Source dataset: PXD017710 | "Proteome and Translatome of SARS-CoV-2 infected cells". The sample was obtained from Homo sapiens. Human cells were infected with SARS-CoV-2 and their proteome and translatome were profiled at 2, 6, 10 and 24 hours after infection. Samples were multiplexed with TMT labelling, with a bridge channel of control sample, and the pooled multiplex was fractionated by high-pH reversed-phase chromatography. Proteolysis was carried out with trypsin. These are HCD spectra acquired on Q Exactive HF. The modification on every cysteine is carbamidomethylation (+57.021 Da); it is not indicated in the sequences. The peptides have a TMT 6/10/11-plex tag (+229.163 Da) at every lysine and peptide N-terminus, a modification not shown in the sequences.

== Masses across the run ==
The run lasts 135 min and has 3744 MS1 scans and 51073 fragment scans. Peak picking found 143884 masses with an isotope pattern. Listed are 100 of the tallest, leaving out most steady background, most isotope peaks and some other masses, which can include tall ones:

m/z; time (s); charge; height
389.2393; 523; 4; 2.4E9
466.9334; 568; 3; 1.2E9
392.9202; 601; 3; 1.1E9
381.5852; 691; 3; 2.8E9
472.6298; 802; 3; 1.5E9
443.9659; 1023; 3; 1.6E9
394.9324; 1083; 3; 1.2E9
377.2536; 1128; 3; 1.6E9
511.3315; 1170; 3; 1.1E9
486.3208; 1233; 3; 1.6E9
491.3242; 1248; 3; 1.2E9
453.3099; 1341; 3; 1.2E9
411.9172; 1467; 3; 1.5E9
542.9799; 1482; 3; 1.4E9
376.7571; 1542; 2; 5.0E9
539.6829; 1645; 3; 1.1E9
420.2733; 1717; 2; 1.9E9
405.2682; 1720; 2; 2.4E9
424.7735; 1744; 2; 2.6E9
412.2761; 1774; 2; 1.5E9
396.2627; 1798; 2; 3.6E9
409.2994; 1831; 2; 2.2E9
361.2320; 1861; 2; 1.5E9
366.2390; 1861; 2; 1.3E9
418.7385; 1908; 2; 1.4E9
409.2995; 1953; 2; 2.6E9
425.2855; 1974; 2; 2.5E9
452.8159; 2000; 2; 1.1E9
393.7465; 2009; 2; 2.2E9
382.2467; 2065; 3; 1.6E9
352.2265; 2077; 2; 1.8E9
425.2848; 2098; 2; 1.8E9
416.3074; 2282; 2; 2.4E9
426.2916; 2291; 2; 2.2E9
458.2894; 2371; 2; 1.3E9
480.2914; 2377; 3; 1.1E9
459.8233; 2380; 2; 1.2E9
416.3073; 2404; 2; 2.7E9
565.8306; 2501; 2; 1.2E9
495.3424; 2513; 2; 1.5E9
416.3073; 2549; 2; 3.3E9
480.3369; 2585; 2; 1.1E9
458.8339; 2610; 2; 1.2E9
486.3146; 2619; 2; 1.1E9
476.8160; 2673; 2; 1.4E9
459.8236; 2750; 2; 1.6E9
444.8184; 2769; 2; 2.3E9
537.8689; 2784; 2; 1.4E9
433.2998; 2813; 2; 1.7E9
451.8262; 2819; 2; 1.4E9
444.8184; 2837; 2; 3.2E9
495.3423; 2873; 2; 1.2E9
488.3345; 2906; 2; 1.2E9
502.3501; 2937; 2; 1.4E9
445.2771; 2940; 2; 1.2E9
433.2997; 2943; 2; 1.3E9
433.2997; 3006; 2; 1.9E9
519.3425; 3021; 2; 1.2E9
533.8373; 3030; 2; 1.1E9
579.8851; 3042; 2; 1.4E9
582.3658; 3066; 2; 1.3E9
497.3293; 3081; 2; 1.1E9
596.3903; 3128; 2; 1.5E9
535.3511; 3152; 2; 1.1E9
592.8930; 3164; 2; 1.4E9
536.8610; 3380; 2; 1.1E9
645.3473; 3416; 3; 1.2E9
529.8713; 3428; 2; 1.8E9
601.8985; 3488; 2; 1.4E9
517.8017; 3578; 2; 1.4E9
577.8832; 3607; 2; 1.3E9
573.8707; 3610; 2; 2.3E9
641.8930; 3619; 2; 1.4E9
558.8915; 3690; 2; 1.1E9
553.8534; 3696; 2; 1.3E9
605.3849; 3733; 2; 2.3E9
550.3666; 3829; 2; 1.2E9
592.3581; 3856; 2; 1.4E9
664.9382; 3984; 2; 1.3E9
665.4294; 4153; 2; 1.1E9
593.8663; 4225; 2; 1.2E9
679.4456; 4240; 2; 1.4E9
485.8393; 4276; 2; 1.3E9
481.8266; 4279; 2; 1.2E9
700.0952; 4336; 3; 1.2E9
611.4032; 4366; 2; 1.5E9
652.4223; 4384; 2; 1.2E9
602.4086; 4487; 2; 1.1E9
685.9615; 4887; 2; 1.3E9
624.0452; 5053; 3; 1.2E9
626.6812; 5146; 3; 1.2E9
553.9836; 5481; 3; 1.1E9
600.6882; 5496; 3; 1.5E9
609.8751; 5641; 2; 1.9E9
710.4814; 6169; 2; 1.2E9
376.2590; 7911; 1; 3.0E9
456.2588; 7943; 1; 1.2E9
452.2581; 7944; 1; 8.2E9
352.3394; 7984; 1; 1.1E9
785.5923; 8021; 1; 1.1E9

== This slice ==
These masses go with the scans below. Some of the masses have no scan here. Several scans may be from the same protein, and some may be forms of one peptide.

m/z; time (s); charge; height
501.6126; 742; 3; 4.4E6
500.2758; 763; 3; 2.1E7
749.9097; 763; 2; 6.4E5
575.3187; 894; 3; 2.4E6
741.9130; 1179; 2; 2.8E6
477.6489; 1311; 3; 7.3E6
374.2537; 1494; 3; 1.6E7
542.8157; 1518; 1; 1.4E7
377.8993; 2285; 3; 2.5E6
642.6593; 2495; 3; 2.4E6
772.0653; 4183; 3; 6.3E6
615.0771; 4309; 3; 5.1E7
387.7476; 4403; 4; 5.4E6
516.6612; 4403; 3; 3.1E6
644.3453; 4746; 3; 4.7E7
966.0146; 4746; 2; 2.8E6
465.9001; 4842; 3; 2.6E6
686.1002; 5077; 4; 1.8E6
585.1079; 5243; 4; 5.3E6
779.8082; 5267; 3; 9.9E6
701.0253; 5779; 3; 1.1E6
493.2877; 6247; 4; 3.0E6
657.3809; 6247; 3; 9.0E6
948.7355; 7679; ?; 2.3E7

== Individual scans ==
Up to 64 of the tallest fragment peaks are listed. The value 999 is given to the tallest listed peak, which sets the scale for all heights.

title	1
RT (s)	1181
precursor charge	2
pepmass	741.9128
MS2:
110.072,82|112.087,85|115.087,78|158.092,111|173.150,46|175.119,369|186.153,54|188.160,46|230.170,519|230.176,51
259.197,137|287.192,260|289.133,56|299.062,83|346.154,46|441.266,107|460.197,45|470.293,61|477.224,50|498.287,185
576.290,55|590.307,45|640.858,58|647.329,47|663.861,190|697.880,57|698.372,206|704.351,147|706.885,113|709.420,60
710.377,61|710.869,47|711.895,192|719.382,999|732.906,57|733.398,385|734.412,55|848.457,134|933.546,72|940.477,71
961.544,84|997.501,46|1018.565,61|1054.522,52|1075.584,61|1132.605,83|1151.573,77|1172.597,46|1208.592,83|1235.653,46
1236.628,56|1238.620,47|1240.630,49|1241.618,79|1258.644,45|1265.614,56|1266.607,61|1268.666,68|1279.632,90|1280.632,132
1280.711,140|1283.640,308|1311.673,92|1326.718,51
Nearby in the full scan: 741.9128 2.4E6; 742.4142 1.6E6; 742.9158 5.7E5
Top candidate: GPGGPR[Dimethyl]GGLGGGMR
P(correct): 80%
Lower-ranked matches: none in contention
Assigned peaks:
175.12 → y1
477.22 → y5
590.31 → y6
647.33 → y7
704.35 → y8
287.19 → b1
441.27 → b3
498.29 → b4
158.09 → y1-NH3
289.13 → y2-NH3
346.15 → y3-NH3
460.20 → y5-NH3
259.20 → a1
470.29 → a4
732.91 → prec-H2O(2+)
733.40 → prec-NH3(2+)
112.09 → immonium R-NH3
230.17 → intact tag

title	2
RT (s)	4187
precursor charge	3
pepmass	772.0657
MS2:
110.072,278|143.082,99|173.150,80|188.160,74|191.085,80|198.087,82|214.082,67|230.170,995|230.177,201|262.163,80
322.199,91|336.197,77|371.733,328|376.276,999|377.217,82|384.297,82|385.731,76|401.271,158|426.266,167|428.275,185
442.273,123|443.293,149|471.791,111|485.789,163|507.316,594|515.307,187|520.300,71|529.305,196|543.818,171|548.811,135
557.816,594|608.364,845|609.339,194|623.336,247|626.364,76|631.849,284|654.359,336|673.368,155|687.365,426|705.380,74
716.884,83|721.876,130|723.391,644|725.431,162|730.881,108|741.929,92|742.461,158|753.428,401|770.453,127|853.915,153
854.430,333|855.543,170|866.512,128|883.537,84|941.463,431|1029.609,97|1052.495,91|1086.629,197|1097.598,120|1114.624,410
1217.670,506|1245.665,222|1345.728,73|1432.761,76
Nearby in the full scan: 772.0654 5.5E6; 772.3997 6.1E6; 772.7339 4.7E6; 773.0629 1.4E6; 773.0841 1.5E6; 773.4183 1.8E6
Top candidate: GRPMVISSGMQSMDTMK
P(correct): 99%
Lower-ranked matches: none in contention
Assigned peaks:
376.28 → y1
507.32 → y2
608.36 → y3
723.39 → y4
854.43 → y5
941.46 → y6
443.29 → b2
336.20 → b4(2+)
770.45 → b5
385.73 → b5(2+)
883.54 → b6
442.27 → b6(2+)
485.79 → b7(2+)
529.31 → b8(2+)
1114.62 → b9
557.82 → b9(2+)
1245.67 → b10
623.34 → b10(2+)
687.37 → b11(2+)
730.88 → b12(2+)
853.92 → b14(2+)
705.38 → y4-H2O
1052.50 → y7-NH3
426.27 → b2-NH3
262.16 → b3-NH3(2+)
654.36 → b4-NH3
753.43 → b5-NH3
377.22 → b5-NH3(2+)
866.51 → b6-NH3
520.30 → b8-H2O(2+)
1097.60 → b9-NH3
548.81 → b9-H2O(2+)
721.88 → b12-H2O(2+)
742.46 → a5
855.54 → a6
1086.63 → a9
1217.67 → a10
230.17 → intact tag

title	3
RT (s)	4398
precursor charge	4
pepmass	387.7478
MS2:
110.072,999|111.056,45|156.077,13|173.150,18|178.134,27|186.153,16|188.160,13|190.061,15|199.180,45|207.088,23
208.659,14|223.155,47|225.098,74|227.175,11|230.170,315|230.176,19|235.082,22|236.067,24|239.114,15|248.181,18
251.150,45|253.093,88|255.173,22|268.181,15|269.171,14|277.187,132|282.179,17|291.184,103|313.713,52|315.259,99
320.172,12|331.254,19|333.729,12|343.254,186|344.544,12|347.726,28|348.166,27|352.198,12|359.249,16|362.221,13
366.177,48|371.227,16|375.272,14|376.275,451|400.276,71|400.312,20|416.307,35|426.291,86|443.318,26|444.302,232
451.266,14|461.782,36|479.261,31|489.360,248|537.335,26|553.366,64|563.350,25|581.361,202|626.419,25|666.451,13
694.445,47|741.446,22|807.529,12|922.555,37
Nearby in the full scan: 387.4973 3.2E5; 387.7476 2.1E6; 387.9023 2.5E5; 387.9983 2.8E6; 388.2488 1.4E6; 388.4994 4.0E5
Top candidate: LTHLIDHLK
P(correct): 99%
Lower-ranked matches: none in contention
Assigned peaks:
376.28 → y1
489.36 → y2
626.42 → y3
313.71 → y3(2+)
741.45 → y4
371.23 → y4(2+)
343.25 → b1
444.30 → b2
581.36 → b3
291.18 → b3(2+)
694.45 → b4
347.73 → b4(2+)
807.53 → b5
922.56 → b6
461.78 → b6(2+)
359.25 → y1-NH3
362.22 → y4-H2O(2+)
426.29 → b2-H2O
563.35 → b3-H2O
282.18 → b3-H2O(2+)
315.26 → a1
416.31 → a2
553.37 → a3
666.45 → a4
199.18 → internal LI-CO
223.16 → internal HL-CO
225.10 → internal DH-CO
227.18 → internal LI
239.11 → internal TH
251.15 → internal HL
253.09 → internal DH
352.20 → internal THL
366.18 → internal IDH
479.26 → internal HLID
110.07 → immonium H
230.17 → intact tag

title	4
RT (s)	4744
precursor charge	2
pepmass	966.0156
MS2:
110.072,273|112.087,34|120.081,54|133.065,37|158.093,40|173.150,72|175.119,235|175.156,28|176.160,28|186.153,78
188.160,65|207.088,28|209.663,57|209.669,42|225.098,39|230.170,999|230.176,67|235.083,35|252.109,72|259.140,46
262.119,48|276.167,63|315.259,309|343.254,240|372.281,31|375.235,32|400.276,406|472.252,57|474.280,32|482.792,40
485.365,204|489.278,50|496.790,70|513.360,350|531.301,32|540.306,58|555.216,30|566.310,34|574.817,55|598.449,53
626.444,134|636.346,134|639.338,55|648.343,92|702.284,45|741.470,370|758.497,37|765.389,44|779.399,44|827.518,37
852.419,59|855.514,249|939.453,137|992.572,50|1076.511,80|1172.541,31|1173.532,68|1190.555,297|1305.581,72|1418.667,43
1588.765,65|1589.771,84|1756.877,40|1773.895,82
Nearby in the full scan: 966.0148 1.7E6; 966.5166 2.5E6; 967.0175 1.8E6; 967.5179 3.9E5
Top candidate: LGLLDNHSSEFNVTR
P(correct): 99%
Lower-ranked matches: none in contention
Assigned peaks:
175.12 → y1
276.17 → y2
375.24 → y3
489.28 → y4
636.35 → y5
765.39 → y6
852.42 → y7
939.45 → y8
1076.51 → y9
1190.56 → y10
1305.58 → y11
1418.67 → y12
1588.77 → y14
343.25 → b1
400.28 → b2
513.36 → b3
626.44 → b4
741.47 → b5
855.51 → b6
992.57 → b7
496.79 → b7(2+)
540.31 → b8(2+)
648.34 → b10(2+)
158.09 → y1-NH3
259.14 → y2-NH3
472.25 → y4-NH3
1172.54 → y10-H2O
1173.53 → y10-NH3
531.30 → b8-H2O(2+)
574.82 → b9-H2O(2+)
639.34 → b10-H2O(2+)
315.26 → a1
372.28 → a2
485.37 → a3
598.45 → a4
827.52 → a6
207.09 → internal HS-H2O
225.10 → internal HS
252.11 → internal NH
262.12 → internal FN
110.07 → immonium H
112.09 → immonium R-NH3
120.08 → immonium F
230.17 → intact tag
1589.77 → y14 isotope

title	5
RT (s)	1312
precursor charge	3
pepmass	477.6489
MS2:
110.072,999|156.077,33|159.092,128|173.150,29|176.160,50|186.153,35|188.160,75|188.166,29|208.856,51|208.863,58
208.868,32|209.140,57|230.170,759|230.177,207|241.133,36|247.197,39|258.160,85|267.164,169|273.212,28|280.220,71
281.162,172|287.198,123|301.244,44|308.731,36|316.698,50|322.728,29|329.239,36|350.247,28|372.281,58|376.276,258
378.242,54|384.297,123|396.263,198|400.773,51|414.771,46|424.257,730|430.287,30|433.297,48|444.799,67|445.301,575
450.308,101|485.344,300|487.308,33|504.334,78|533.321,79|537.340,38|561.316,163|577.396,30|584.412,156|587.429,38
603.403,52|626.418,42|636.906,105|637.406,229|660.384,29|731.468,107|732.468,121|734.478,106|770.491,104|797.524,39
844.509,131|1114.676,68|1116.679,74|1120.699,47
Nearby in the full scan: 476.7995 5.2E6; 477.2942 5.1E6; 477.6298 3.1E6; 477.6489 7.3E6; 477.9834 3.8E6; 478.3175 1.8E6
Top candidate: KGPSVQK
P(correct): 90%
Lower-ranked matches: none in contention
Assigned peaks:
376.28 → y1
504.33 → y2
603.40 → y3
844.51 → y6
587.43 → b1
322.73 → b2(2+)
414.77 → b4(2+)
487.31 → y2-NH3
230.17 → intact tag

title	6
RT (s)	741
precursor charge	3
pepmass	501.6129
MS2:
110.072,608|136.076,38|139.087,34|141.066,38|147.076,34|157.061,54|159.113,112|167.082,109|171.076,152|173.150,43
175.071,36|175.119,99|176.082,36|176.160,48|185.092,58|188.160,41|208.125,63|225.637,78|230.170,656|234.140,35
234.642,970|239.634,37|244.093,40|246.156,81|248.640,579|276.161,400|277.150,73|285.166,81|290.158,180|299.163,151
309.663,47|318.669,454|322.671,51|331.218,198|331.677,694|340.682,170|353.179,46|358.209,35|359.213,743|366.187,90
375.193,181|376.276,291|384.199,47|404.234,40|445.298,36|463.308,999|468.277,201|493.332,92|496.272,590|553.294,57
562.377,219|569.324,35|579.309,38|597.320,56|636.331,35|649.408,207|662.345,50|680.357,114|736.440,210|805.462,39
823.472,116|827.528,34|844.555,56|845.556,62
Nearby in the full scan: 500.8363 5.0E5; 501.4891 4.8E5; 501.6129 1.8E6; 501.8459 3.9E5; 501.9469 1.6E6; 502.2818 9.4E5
Top candidate: EHTT[Dehydrated]SSSVSK
P(correct): 85%
Lower-ranked matches: none in contention
Assigned peaks:
376.28 → y1
463.31 → y2
562.38 → y3
649.41 → y4
736.44 → y5
823.47 → y6
359.21 → b1
496.27 → b2
248.64 → b2(2+)
597.32 → b3
299.16 → b3(2+)
680.36 → b4
340.68 → b4(2+)
384.20 → b5(2+)
445.30 → y2-H2O
805.46 → y6-H2O
239.63 → b2-H2O(2+)
579.31 → b3-H2O
290.16 → b3-H2O(2+)
662.35 → b4-H2O
331.68 → b4-H2O(2+)
375.19 → b5-H2O(2+)
331.22 → a1
468.28 → a2
569.32 → a3
147.08 → internal SS-CO
157.06 → internal SS-H2O
167.08 → internal TT[Dehydrated]-H2O
171.08 → internal T[Dehydrated]S
175.07 → internal SS
185.09 → internal TT[Dehydrated]
110.07 → immonium H
230.17 → intact tag

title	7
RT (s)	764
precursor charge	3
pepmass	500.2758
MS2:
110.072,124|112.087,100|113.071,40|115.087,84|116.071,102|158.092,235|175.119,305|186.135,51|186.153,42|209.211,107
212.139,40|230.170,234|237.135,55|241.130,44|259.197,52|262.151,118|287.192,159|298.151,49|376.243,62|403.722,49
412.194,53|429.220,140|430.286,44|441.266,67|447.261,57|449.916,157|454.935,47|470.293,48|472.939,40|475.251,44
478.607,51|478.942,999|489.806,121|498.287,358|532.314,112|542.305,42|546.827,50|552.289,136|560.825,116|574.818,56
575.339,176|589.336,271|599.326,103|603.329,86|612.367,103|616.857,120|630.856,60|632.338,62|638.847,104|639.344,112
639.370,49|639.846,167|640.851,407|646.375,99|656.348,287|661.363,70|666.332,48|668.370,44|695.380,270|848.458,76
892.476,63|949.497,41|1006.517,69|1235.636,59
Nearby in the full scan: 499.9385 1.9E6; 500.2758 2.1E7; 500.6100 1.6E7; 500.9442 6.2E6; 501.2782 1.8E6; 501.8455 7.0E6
Top candidate: GPGGPR[Dimethyl]GGLGGGM[Oxidation]R
P(correct): 85%
Lower-ranked matches: none in contention
Assigned peaks:
175.12 → y1
287.19 → b1
441.27 → b3
498.29 → b4
447.26 → b8(2+)
532.31 → b10(2+)
560.83 → b11(2+)
589.34 → b12(2+)
158.09 → y1-NH3
429.22 → y5-CH4SO
542.31 → y6-CH4SO
599.33 → y7-CH4SO
656.35 → y8-CH4SO
259.20 → a1
470.29 → a4
478.94 → prec-CH4SO(3+)
112.09 → immonium R-NH3
230.17 → intact tag

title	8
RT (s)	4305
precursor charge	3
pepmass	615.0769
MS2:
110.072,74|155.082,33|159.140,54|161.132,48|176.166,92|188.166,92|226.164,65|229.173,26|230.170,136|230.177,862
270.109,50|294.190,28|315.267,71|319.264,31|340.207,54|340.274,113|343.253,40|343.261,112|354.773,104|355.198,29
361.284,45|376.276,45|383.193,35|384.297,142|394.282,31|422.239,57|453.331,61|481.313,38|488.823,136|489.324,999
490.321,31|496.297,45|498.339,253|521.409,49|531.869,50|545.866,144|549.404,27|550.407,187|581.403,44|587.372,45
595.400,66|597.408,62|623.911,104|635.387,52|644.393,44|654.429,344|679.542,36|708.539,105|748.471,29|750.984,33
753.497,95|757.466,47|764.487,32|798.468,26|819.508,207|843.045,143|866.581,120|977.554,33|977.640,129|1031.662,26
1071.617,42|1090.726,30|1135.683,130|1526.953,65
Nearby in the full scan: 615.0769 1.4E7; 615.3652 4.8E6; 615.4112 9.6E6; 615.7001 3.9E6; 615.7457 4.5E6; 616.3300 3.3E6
Top candidate: no peptide assigned

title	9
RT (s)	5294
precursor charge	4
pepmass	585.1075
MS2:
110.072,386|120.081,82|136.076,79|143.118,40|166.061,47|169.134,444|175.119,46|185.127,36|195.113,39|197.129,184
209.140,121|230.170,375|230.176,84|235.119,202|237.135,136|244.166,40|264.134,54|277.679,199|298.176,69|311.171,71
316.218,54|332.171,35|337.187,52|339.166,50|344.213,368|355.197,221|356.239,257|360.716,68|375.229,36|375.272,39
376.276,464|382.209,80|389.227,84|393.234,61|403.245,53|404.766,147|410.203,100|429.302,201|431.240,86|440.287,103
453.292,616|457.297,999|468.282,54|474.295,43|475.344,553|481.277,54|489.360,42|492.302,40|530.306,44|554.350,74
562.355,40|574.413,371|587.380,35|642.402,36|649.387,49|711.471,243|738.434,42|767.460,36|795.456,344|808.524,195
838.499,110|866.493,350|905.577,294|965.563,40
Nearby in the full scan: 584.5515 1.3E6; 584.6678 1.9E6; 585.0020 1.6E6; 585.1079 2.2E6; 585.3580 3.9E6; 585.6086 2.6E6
Top candidate: NLPPSGAVPVTGIPPHVVK
P(correct): 99%
Lower-ranked matches: none in contention
Assigned peaks:
376.28 → y1
475.34 → y2
574.41 → y3
711.47 → y4
356.24 → y4(2+)
808.52 → y5
404.77 → y5(2+)
905.58 → y6
453.29 → y6(2+)
344.21 → b1
457.30 → b2
554.35 → b3
738.43 → b5
795.46 → b6
866.49 → b7
965.56 → b8
316.22 → a1
429.30 → a2
767.46 → a6
838.50 → a7
169.13 → internal VP-CO
195.11 → internal PP
197.13 → internal VP
209.14 → internal HV-CO
235.12 → internal PH
237.14 → internal HV
298.18 → internal PVT
332.17 → internal PPH
339.17 → internal PPSG
355.20 → internal PVTG
410.20 → internal PPSGA
431.24 → internal PPHV
468.28 → internal PVTGI
530.31 → internal PPHVV
110.07 → immonium H
230.17 → intact tag

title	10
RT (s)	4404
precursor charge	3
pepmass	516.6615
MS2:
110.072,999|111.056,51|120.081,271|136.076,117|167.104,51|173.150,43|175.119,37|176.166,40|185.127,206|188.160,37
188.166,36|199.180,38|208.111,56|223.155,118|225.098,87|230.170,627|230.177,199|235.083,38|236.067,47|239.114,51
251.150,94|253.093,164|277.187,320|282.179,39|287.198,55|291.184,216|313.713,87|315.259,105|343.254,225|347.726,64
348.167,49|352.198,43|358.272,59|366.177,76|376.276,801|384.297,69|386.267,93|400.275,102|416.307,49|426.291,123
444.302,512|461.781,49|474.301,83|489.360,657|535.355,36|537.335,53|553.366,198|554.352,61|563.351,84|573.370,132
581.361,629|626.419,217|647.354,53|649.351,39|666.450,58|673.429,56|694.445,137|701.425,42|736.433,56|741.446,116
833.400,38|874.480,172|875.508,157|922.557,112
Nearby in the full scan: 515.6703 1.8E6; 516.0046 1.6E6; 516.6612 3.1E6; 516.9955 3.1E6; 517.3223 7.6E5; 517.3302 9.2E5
The same neutral mass as scan 3, in a different charge state and at about the same time. The peaks in common include that scan's b4(2+), b6, b6(2+), y1, y2, y3, y3(2+) and y4.
Top candidate: LTHLIDHLK
P(correct): 99%
Lower-ranked matches: none in contention
Assigned peaks:
376.28 → y1
489.36 → y2
626.42 → y3
313.71 → y3(2+)
741.45 → y4
343.25 → b1
444.30 → b2
581.36 → b3
291.18 → b3(2+)
694.45 → b4
347.73 → b4(2+)
922.56 → b6
461.78 → b6(2+)
426.29 → b2-H2O
563.35 → b3-H2O
282.18 → b3-H2O(2+)
315.26 → a1
416.31 → a2
553.37 → a3
666.45 → a4
223.16 → internal HL-CO
225.10 → internal DH-CO
239.11 → internal TH
251.15 → internal HL
253.09 → internal DH
352.20 → internal THL
366.18 → internal IDH
110.07 → immonium H
230.17 → intact tag

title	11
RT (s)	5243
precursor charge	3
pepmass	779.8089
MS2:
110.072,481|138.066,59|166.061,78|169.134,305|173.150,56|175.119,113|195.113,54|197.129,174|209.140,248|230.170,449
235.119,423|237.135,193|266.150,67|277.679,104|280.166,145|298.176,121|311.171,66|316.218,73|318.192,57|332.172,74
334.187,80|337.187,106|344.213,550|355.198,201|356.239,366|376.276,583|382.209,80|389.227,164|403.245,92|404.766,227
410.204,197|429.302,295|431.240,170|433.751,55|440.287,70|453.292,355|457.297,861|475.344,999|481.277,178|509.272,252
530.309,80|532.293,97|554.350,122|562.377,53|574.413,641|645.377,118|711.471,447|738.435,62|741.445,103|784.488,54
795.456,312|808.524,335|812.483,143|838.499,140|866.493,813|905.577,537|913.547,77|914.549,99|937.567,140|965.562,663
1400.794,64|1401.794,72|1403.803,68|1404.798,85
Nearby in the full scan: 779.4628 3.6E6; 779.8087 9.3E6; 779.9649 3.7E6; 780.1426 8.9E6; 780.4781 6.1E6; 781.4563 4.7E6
Same neutral mass as scan 9, in a different charge state. Recurring here: that scan's y2, y3, y4, y4(2+), y5, y5(2+), y6 and y6(2+).
Top candidate: NLPPSGAVPVTGIPPHVVK
P(correct): 99%
Lower-ranked matches: none in contention
Assigned peaks:
376.28 → y1
475.34 → y2
574.41 → y3
711.47 → y4
356.24 → y4(2+)
808.52 → y5
404.77 → y5(2+)
905.58 → y6
453.29 → y6(2+)
344.21 → b1
457.30 → b2
554.35 → b3
738.44 → b5
795.46 → b6
866.49 → b7
965.56 → b8
316.22 → a1
429.30 → a2
838.50 → a7
937.57 → a8
169.13 → internal VP-CO
195.11 → internal PP
197.13 → internal VP
209.14 → internal HV-CO
235.12 → internal PH
237.14 → internal HV
280.17 → internal PVT-H2O
298.18 → internal PVT
332.17 → internal PPH
334.19 → internal PHV
355.20 → internal PVTG
410.20 → internal PPSGA
431.24 → internal PPHV
509.27 → internal PPSGAV
530.31 → internal PPHVV
110.07 → immonium H
230.17 → intact tag

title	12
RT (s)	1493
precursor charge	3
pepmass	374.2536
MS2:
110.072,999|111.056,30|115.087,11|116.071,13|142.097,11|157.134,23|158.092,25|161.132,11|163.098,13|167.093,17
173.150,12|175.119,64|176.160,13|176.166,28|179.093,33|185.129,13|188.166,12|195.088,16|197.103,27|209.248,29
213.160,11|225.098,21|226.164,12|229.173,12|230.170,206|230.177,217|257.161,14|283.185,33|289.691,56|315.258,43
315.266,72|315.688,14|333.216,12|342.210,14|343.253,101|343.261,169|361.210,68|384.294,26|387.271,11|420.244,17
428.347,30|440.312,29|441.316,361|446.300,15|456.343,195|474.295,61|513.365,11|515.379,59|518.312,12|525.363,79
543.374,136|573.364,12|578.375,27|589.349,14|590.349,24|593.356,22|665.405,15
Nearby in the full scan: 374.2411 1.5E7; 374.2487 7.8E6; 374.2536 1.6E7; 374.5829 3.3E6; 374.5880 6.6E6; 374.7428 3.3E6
Top candidate: unknown

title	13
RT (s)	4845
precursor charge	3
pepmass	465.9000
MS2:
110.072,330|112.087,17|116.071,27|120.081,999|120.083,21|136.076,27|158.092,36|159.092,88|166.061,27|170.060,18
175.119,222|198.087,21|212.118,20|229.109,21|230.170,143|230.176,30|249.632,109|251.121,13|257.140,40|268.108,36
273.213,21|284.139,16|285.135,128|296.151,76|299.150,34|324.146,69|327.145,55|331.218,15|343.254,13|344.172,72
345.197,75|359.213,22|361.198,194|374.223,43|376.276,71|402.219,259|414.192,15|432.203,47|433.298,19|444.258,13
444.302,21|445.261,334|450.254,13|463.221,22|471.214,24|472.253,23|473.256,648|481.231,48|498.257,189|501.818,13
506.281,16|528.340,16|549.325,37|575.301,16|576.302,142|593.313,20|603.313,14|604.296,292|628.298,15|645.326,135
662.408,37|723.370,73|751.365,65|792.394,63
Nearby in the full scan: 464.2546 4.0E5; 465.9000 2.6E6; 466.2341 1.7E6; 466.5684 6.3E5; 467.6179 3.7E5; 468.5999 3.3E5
Top candidate: DGAMFFHWR
P(correct): 99%
Lower-ranked matches: none in contention
Assigned peaks:
175.12 → y1
361.20 → y2
498.26 → y3
249.63 → y3(2+)
645.33 → y4
792.39 → y5
345.20 → b1
402.22 → b2
473.26 → b3
604.30 → b4
751.37 → b5
158.09 → y1-NH3
344.17 → y2-NH3
481.23 → y3-NH3
628.30 → y4-NH3
374.22 → a2
445.26 → a3
576.30 → a4
723.37 → a5
257.14 → internal FH-CO
285.14 → internal FH
296.15 → internal HW-CO
324.15 → internal HW
432.20 → internal FFH
471.21 → internal FHW
110.07 → immonium H
112.09 → immonium R-NH3
120.08 → immonium F
159.09 → immonium W
230.17 → intact tag

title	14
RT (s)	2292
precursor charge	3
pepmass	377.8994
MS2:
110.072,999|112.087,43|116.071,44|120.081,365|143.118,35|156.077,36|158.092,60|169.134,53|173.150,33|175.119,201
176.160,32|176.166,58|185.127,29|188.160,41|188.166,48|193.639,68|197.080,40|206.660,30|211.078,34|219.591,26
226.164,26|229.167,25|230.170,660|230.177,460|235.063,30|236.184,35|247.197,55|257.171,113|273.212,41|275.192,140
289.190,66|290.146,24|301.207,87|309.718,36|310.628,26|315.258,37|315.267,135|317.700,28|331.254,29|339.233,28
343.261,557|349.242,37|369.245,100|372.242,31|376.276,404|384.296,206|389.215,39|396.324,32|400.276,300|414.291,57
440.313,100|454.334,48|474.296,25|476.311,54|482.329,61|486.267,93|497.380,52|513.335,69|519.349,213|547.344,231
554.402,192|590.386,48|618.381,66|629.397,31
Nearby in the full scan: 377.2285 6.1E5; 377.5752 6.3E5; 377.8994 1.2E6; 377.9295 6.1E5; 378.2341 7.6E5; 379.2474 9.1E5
Top candidate: RLFPVDR
P(correct): 90%
Lower-ranked matches: none in contention
Assigned peaks:
175.12 → y1
290.15 → y2
389.22 → y3
486.27 → y4
193.64 → b1(2+)
372.24 → b4(2+)
158.09 → y1-NH3
482.33 → b2-NH3
629.40 → b3-NH3
112.09 → immonium R-NH3
120.08 → immonium F
230.17 → intact tag

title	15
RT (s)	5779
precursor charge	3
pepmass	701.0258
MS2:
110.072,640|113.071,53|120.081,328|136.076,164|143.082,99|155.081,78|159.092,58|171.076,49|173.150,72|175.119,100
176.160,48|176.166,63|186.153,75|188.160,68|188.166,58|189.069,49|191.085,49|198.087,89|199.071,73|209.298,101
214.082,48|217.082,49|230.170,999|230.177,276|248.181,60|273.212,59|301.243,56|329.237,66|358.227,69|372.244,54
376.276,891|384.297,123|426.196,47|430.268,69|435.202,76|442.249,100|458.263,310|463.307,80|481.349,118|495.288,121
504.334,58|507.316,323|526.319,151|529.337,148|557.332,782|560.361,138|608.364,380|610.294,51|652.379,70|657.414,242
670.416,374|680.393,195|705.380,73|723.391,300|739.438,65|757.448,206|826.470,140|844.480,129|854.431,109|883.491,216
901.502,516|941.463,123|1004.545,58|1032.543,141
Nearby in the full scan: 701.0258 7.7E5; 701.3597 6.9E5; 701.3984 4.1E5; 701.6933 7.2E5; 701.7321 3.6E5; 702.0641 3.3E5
Compared with scan 2, this peptide measures about 213.12 Da lighter. The peaks in common include scan 2's y1, y2, y3, y4, y5 and y6. Shifted by that mass: that scan's b5 to 557.33 (b3 here), b6 to 670.42 (b4 here), b9 to 901.50 (b7 here), b10 to 1032.54 (b8 here).
Top candidate: PMVISSGMQSMDTMK
P(correct): 99%
Lower-ranked matches: none in contention
Assigned peaks:
376.28 → y1
507.32 → y2
608.36 → y3
723.39 → y4
854.43 → y5
941.46 → y6
458.26 → b2
557.33 → b3
670.42 → b4
757.45 → b5
844.48 → b6
901.50 → b7
1032.54 → b8
705.38 → y4-H2O
739.44 → b5-H2O
826.47 → b6-H2O
883.49 → b7-H2O
430.27 → a2
529.34 → a3
1004.55 → a8
189.07 → internal GM
199.07 → internal DT-H2O
217.08 → internal DT
230.17 → intact tag

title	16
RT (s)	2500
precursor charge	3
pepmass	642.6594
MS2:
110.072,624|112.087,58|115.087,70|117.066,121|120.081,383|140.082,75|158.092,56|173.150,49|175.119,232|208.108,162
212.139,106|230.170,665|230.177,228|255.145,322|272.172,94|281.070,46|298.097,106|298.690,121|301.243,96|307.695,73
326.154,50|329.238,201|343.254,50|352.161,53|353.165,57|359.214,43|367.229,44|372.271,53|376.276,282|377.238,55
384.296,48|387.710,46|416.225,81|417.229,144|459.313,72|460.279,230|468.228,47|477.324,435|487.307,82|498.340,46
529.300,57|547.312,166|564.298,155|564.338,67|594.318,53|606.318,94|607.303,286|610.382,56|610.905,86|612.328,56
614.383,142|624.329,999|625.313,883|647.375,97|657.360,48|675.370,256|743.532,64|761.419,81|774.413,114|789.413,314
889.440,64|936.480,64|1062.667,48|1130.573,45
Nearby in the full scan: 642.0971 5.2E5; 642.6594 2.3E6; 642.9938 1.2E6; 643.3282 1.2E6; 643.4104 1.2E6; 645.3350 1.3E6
Top candidate: VMSQNFTN[Deamidated]CHTK
P(correct): 99%
Lower-ranked matches: none in contention
Assigned peaks:
376.28 → y1
477.32 → y2
614.38 → y3
307.70 → y3(2+)
774.41 → y4
387.71 → y4(2+)
889.44 → y5
329.24 → b1
460.28 → b2
547.31 → b3
675.37 → b4
789.41 → b5
936.48 → b6
459.31 → y2-H2O
298.69 → y3-H2O(2+)
529.30 → b3-H2O
657.36 → b4-H2O
301.24 → a1
647.38 → a4
761.42 → a5
110.07 → immonium H
120.08 → immonium F
230.17 → intact tag

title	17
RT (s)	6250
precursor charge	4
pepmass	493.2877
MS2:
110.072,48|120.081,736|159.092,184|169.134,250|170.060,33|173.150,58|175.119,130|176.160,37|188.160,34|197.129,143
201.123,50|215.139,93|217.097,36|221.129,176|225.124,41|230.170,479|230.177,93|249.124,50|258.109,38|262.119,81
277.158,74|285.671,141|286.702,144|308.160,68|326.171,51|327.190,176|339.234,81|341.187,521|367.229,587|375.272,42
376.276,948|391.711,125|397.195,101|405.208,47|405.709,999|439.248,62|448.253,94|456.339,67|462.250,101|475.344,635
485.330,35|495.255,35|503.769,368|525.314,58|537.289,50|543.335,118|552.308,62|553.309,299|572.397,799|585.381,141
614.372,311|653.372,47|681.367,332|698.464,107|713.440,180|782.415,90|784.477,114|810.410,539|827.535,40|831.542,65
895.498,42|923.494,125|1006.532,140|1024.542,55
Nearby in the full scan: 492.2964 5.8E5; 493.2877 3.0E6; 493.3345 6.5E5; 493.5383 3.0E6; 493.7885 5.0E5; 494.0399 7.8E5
Top candidate: HWQEITFNLPVK
P(correct): 99%
Lower-ranked matches: none in contention
Assigned peaks:
376.28 → y1
475.34 → y2
572.40 → y3
286.70 → y3(2+)
367.23 → b1
553.31 → b2
277.16 → b2(2+)
681.37 → b3
341.19 → b3(2+)
810.41 → b4
405.71 → b4(2+)
923.49 → b5
462.25 → b5(2+)
1024.54 → b6
397.20 → b4-NH3(2+)
1006.53 → b6-H2O
503.77 → b6-H2O(2+)
339.23 → a1
525.31 → a2
653.37 → a3
782.42 → a4
895.50 → a5
169.13 → internal PV-CO
197.13 → internal PV
215.14 → internal IT
221.13 → internal TF-CO
249.12 → internal TF
258.11 → internal QE
262.12 → internal FN
110.07 → immonium H
120.08 → immonium F
159.09 → immonium W
230.17 → intact tag

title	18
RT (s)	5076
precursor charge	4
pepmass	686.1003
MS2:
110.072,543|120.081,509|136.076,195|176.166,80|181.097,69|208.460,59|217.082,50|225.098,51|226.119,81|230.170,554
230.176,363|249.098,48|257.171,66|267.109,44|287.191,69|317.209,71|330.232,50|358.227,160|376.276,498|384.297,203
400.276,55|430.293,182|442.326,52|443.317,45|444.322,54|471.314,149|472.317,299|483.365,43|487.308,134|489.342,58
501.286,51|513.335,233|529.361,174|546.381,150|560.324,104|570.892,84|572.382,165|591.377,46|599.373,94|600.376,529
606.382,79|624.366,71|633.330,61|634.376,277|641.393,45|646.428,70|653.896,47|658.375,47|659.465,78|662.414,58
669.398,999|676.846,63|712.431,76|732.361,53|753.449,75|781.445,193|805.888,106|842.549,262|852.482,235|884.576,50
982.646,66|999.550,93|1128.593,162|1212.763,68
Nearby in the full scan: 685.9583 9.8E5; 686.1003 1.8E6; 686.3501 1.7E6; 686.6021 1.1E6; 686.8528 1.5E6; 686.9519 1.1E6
Top candidate: GLSFFAFEHSEEYQQAQHK
P(correct): 99%
Lower-ranked matches: none in contention
Assigned peaks:
376.28 → y1
513.34 → y2
257.17 → y2(2+)
641.39 → y3
712.43 → y4
287.19 → b1
400.28 → b2
487.31 → b3
634.38 → b4
781.45 → b5
852.48 → b6
999.55 → b7
1128.59 → b8
633.33 → b9(2+)
676.85 → b10(2+)
805.89 → b12(2+)
624.37 → y3-NH3
732.36 → b11-H2O(2+)
606.38 → a4
753.45 → a5
110.07 → immonium H
120.08 → immonium F
136.08 → immonium Y
230.17 → intact tag

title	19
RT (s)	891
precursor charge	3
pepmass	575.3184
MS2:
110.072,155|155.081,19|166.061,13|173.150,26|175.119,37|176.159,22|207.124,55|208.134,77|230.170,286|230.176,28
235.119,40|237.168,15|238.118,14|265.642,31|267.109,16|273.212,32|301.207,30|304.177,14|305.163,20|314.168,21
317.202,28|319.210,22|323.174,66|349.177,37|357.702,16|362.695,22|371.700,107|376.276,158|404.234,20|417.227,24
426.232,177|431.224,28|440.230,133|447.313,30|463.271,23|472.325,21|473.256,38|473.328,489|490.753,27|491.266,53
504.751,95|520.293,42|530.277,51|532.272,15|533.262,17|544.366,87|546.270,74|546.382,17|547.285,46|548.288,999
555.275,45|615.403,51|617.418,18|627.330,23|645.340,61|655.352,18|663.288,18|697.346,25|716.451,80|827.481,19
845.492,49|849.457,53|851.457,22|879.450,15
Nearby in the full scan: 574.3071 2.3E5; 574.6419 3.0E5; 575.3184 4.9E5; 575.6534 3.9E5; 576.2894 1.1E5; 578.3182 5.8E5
Top candidate: SSSGPPHETAAPK
P(correct): 99%
Lower-ranked matches: none in contention
Assigned peaks:
376.28 → y1
473.33 → y2
237.17 → y2(2+)
544.37 → y3
615.40 → y4
716.45 → y5
845.49 → y6
317.20 → b1
404.23 → b2
491.27 → b3
548.29 → b4
645.34 → b5
879.45 → b7
440.23 → b7(2+)
504.75 → b8(2+)
555.28 → b9(2+)
827.48 → y6-H2O
473.26 → b3-H2O
530.28 → b4-H2O
627.33 → b5-H2O
431.22 → b7-H2O(2+)
546.27 → b9-H2O(2+)
463.27 → a3
520.29 → a4
851.46 → a7
155.08 → internal GP
207.12 → internal PH-CO
235.12 → internal PH
267.11 → internal HE
110.07 → immonium H
230.17 → intact tag

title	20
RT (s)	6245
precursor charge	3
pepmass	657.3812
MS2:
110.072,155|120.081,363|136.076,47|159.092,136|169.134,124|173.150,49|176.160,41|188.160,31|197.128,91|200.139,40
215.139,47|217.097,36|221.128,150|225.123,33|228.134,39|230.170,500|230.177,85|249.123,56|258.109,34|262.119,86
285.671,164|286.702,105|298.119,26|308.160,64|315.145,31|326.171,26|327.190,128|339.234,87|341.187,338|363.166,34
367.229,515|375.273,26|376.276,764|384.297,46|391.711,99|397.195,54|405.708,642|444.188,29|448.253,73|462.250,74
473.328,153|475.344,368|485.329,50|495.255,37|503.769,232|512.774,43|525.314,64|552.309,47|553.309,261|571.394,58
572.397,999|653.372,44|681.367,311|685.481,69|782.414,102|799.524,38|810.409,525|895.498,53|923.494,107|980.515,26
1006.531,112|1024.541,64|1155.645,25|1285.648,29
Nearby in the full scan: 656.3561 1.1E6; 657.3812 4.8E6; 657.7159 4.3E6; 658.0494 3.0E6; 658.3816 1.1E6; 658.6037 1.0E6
The same neutral mass as scan 17, in a different charge state and at about the same time. Recurring here: scan 17's b4(2+), b5, b5(2+), b6, y1, y2, y3 and y3(2+).
Top candidate: HWQEITFNLPVK
P(correct): 99%
Lower-ranked matches: none in contention
Assigned peaks:
376.28 → y1
475.34 → y2
572.40 → y3
286.70 → y3(2+)
685.48 → y4
799.52 → y5
367.23 → b1
553.31 → b2
681.37 → b3
341.19 → b3(2+)
810.41 → b4
405.71 → b4(2+)
923.49 → b5
462.25 → b5(2+)
1024.54 → b6
512.77 → b6(2+)
1285.65 → b8
397.20 → b4-NH3(2+)
1006.53 → b6-H2O
503.77 → b6-H2O(2+)
339.23 → a1
525.31 → a2
653.37 → a3
782.41 → a4
895.50 → a5
169.13 → internal PV-CO
197.13 → internal PV
200.14 → internal NL-CO
215.14 → internal IT
221.13 → internal TF-CO
228.13 → internal NL
249.12 → internal TF
258.11 → internal QE
262.12 → internal FN
315.15 → internal WQ
363.17 → internal TFN
444.19 → internal WQE
110.07 → immonium H
120.08 → immonium F
159.09 → immonium W
230.17 → intact tag

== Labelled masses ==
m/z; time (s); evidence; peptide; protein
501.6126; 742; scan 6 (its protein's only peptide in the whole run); EHTT[Dehydrated]SSSVSK; CWC15 (rests on one peptide)
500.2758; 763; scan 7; GPGGPR[Dimethyl]GGLGGGM[Oxidation]R; G3BP1
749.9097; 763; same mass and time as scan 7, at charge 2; GPGGPR[Dimethyl]GGLGGGM[Oxidation]R; G3BP1
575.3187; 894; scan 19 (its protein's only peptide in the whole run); SSSGPPHETAAPK; NCOR2 (rests on one peptide)
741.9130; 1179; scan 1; GPGGPR[Dimethyl]GGLGGGMR (uncertain); G3BP1, if the peptide is right
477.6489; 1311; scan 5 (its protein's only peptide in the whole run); KGPSVQK; LIN28B (rests on one peptide)
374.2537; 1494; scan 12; unassigned; -
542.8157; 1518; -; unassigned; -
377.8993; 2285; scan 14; RLFPVDR; ALG6
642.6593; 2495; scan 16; VMSQNFTN[Deamidated]CHTK; G3BP1
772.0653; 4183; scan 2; GRPMVISSGMQSMDTMK; NANS
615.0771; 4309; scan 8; unassigned; -
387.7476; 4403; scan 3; LTHLIDHLK; PCM1
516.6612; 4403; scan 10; LTHLIDHLK; PCM1
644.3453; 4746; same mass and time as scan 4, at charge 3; LGLLDNHSSEFNVTR; LONP1
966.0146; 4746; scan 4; LGLLDNHSSEFNVTR; LONP1
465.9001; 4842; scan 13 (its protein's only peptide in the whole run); DGAMFFHWR; DMAP1 (rests on one peptide)
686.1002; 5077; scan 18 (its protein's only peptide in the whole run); GLSFFAFEHSEEYQQAQHK; TCF25 (rests on one peptide)
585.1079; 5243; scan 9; NLPPSGAVPVTGIPPHVVK; G3BP1
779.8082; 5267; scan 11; NLPPSGAVPVTGIPPHVVK; G3BP1
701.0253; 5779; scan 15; PMVISSGMQSMDTMK; NANS
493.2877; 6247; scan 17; HWQEITFNLPVK; ALG6
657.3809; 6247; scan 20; HWQEITFNLPVK; ALG6
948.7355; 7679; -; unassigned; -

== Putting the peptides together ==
- Scans 2 and 15: 2 peptides of N-acetylneuraminate-9-phosphate synthase (NANS, Q9NR45). These scans cover residues 150-166 of its 359 residues.
- Scans 7, 9, 11 and 16: 3 peptides of Ras GTPase-activating protein-binding protein 1 (G3BP1, Q13283). These scans cover residues 65-76, 258-276 and 430-443 of its 466 residues. Scan 1 may belong here too.
- Scans 14, 17 and 20: 2 peptides of Dolichyl pyrophosphate Man9GlcNAc2 alpha-1,3-glucosyltransferase (ALG6, Q9Y672). These scans cover residues 43-54 and 262-268 of its 507 residues.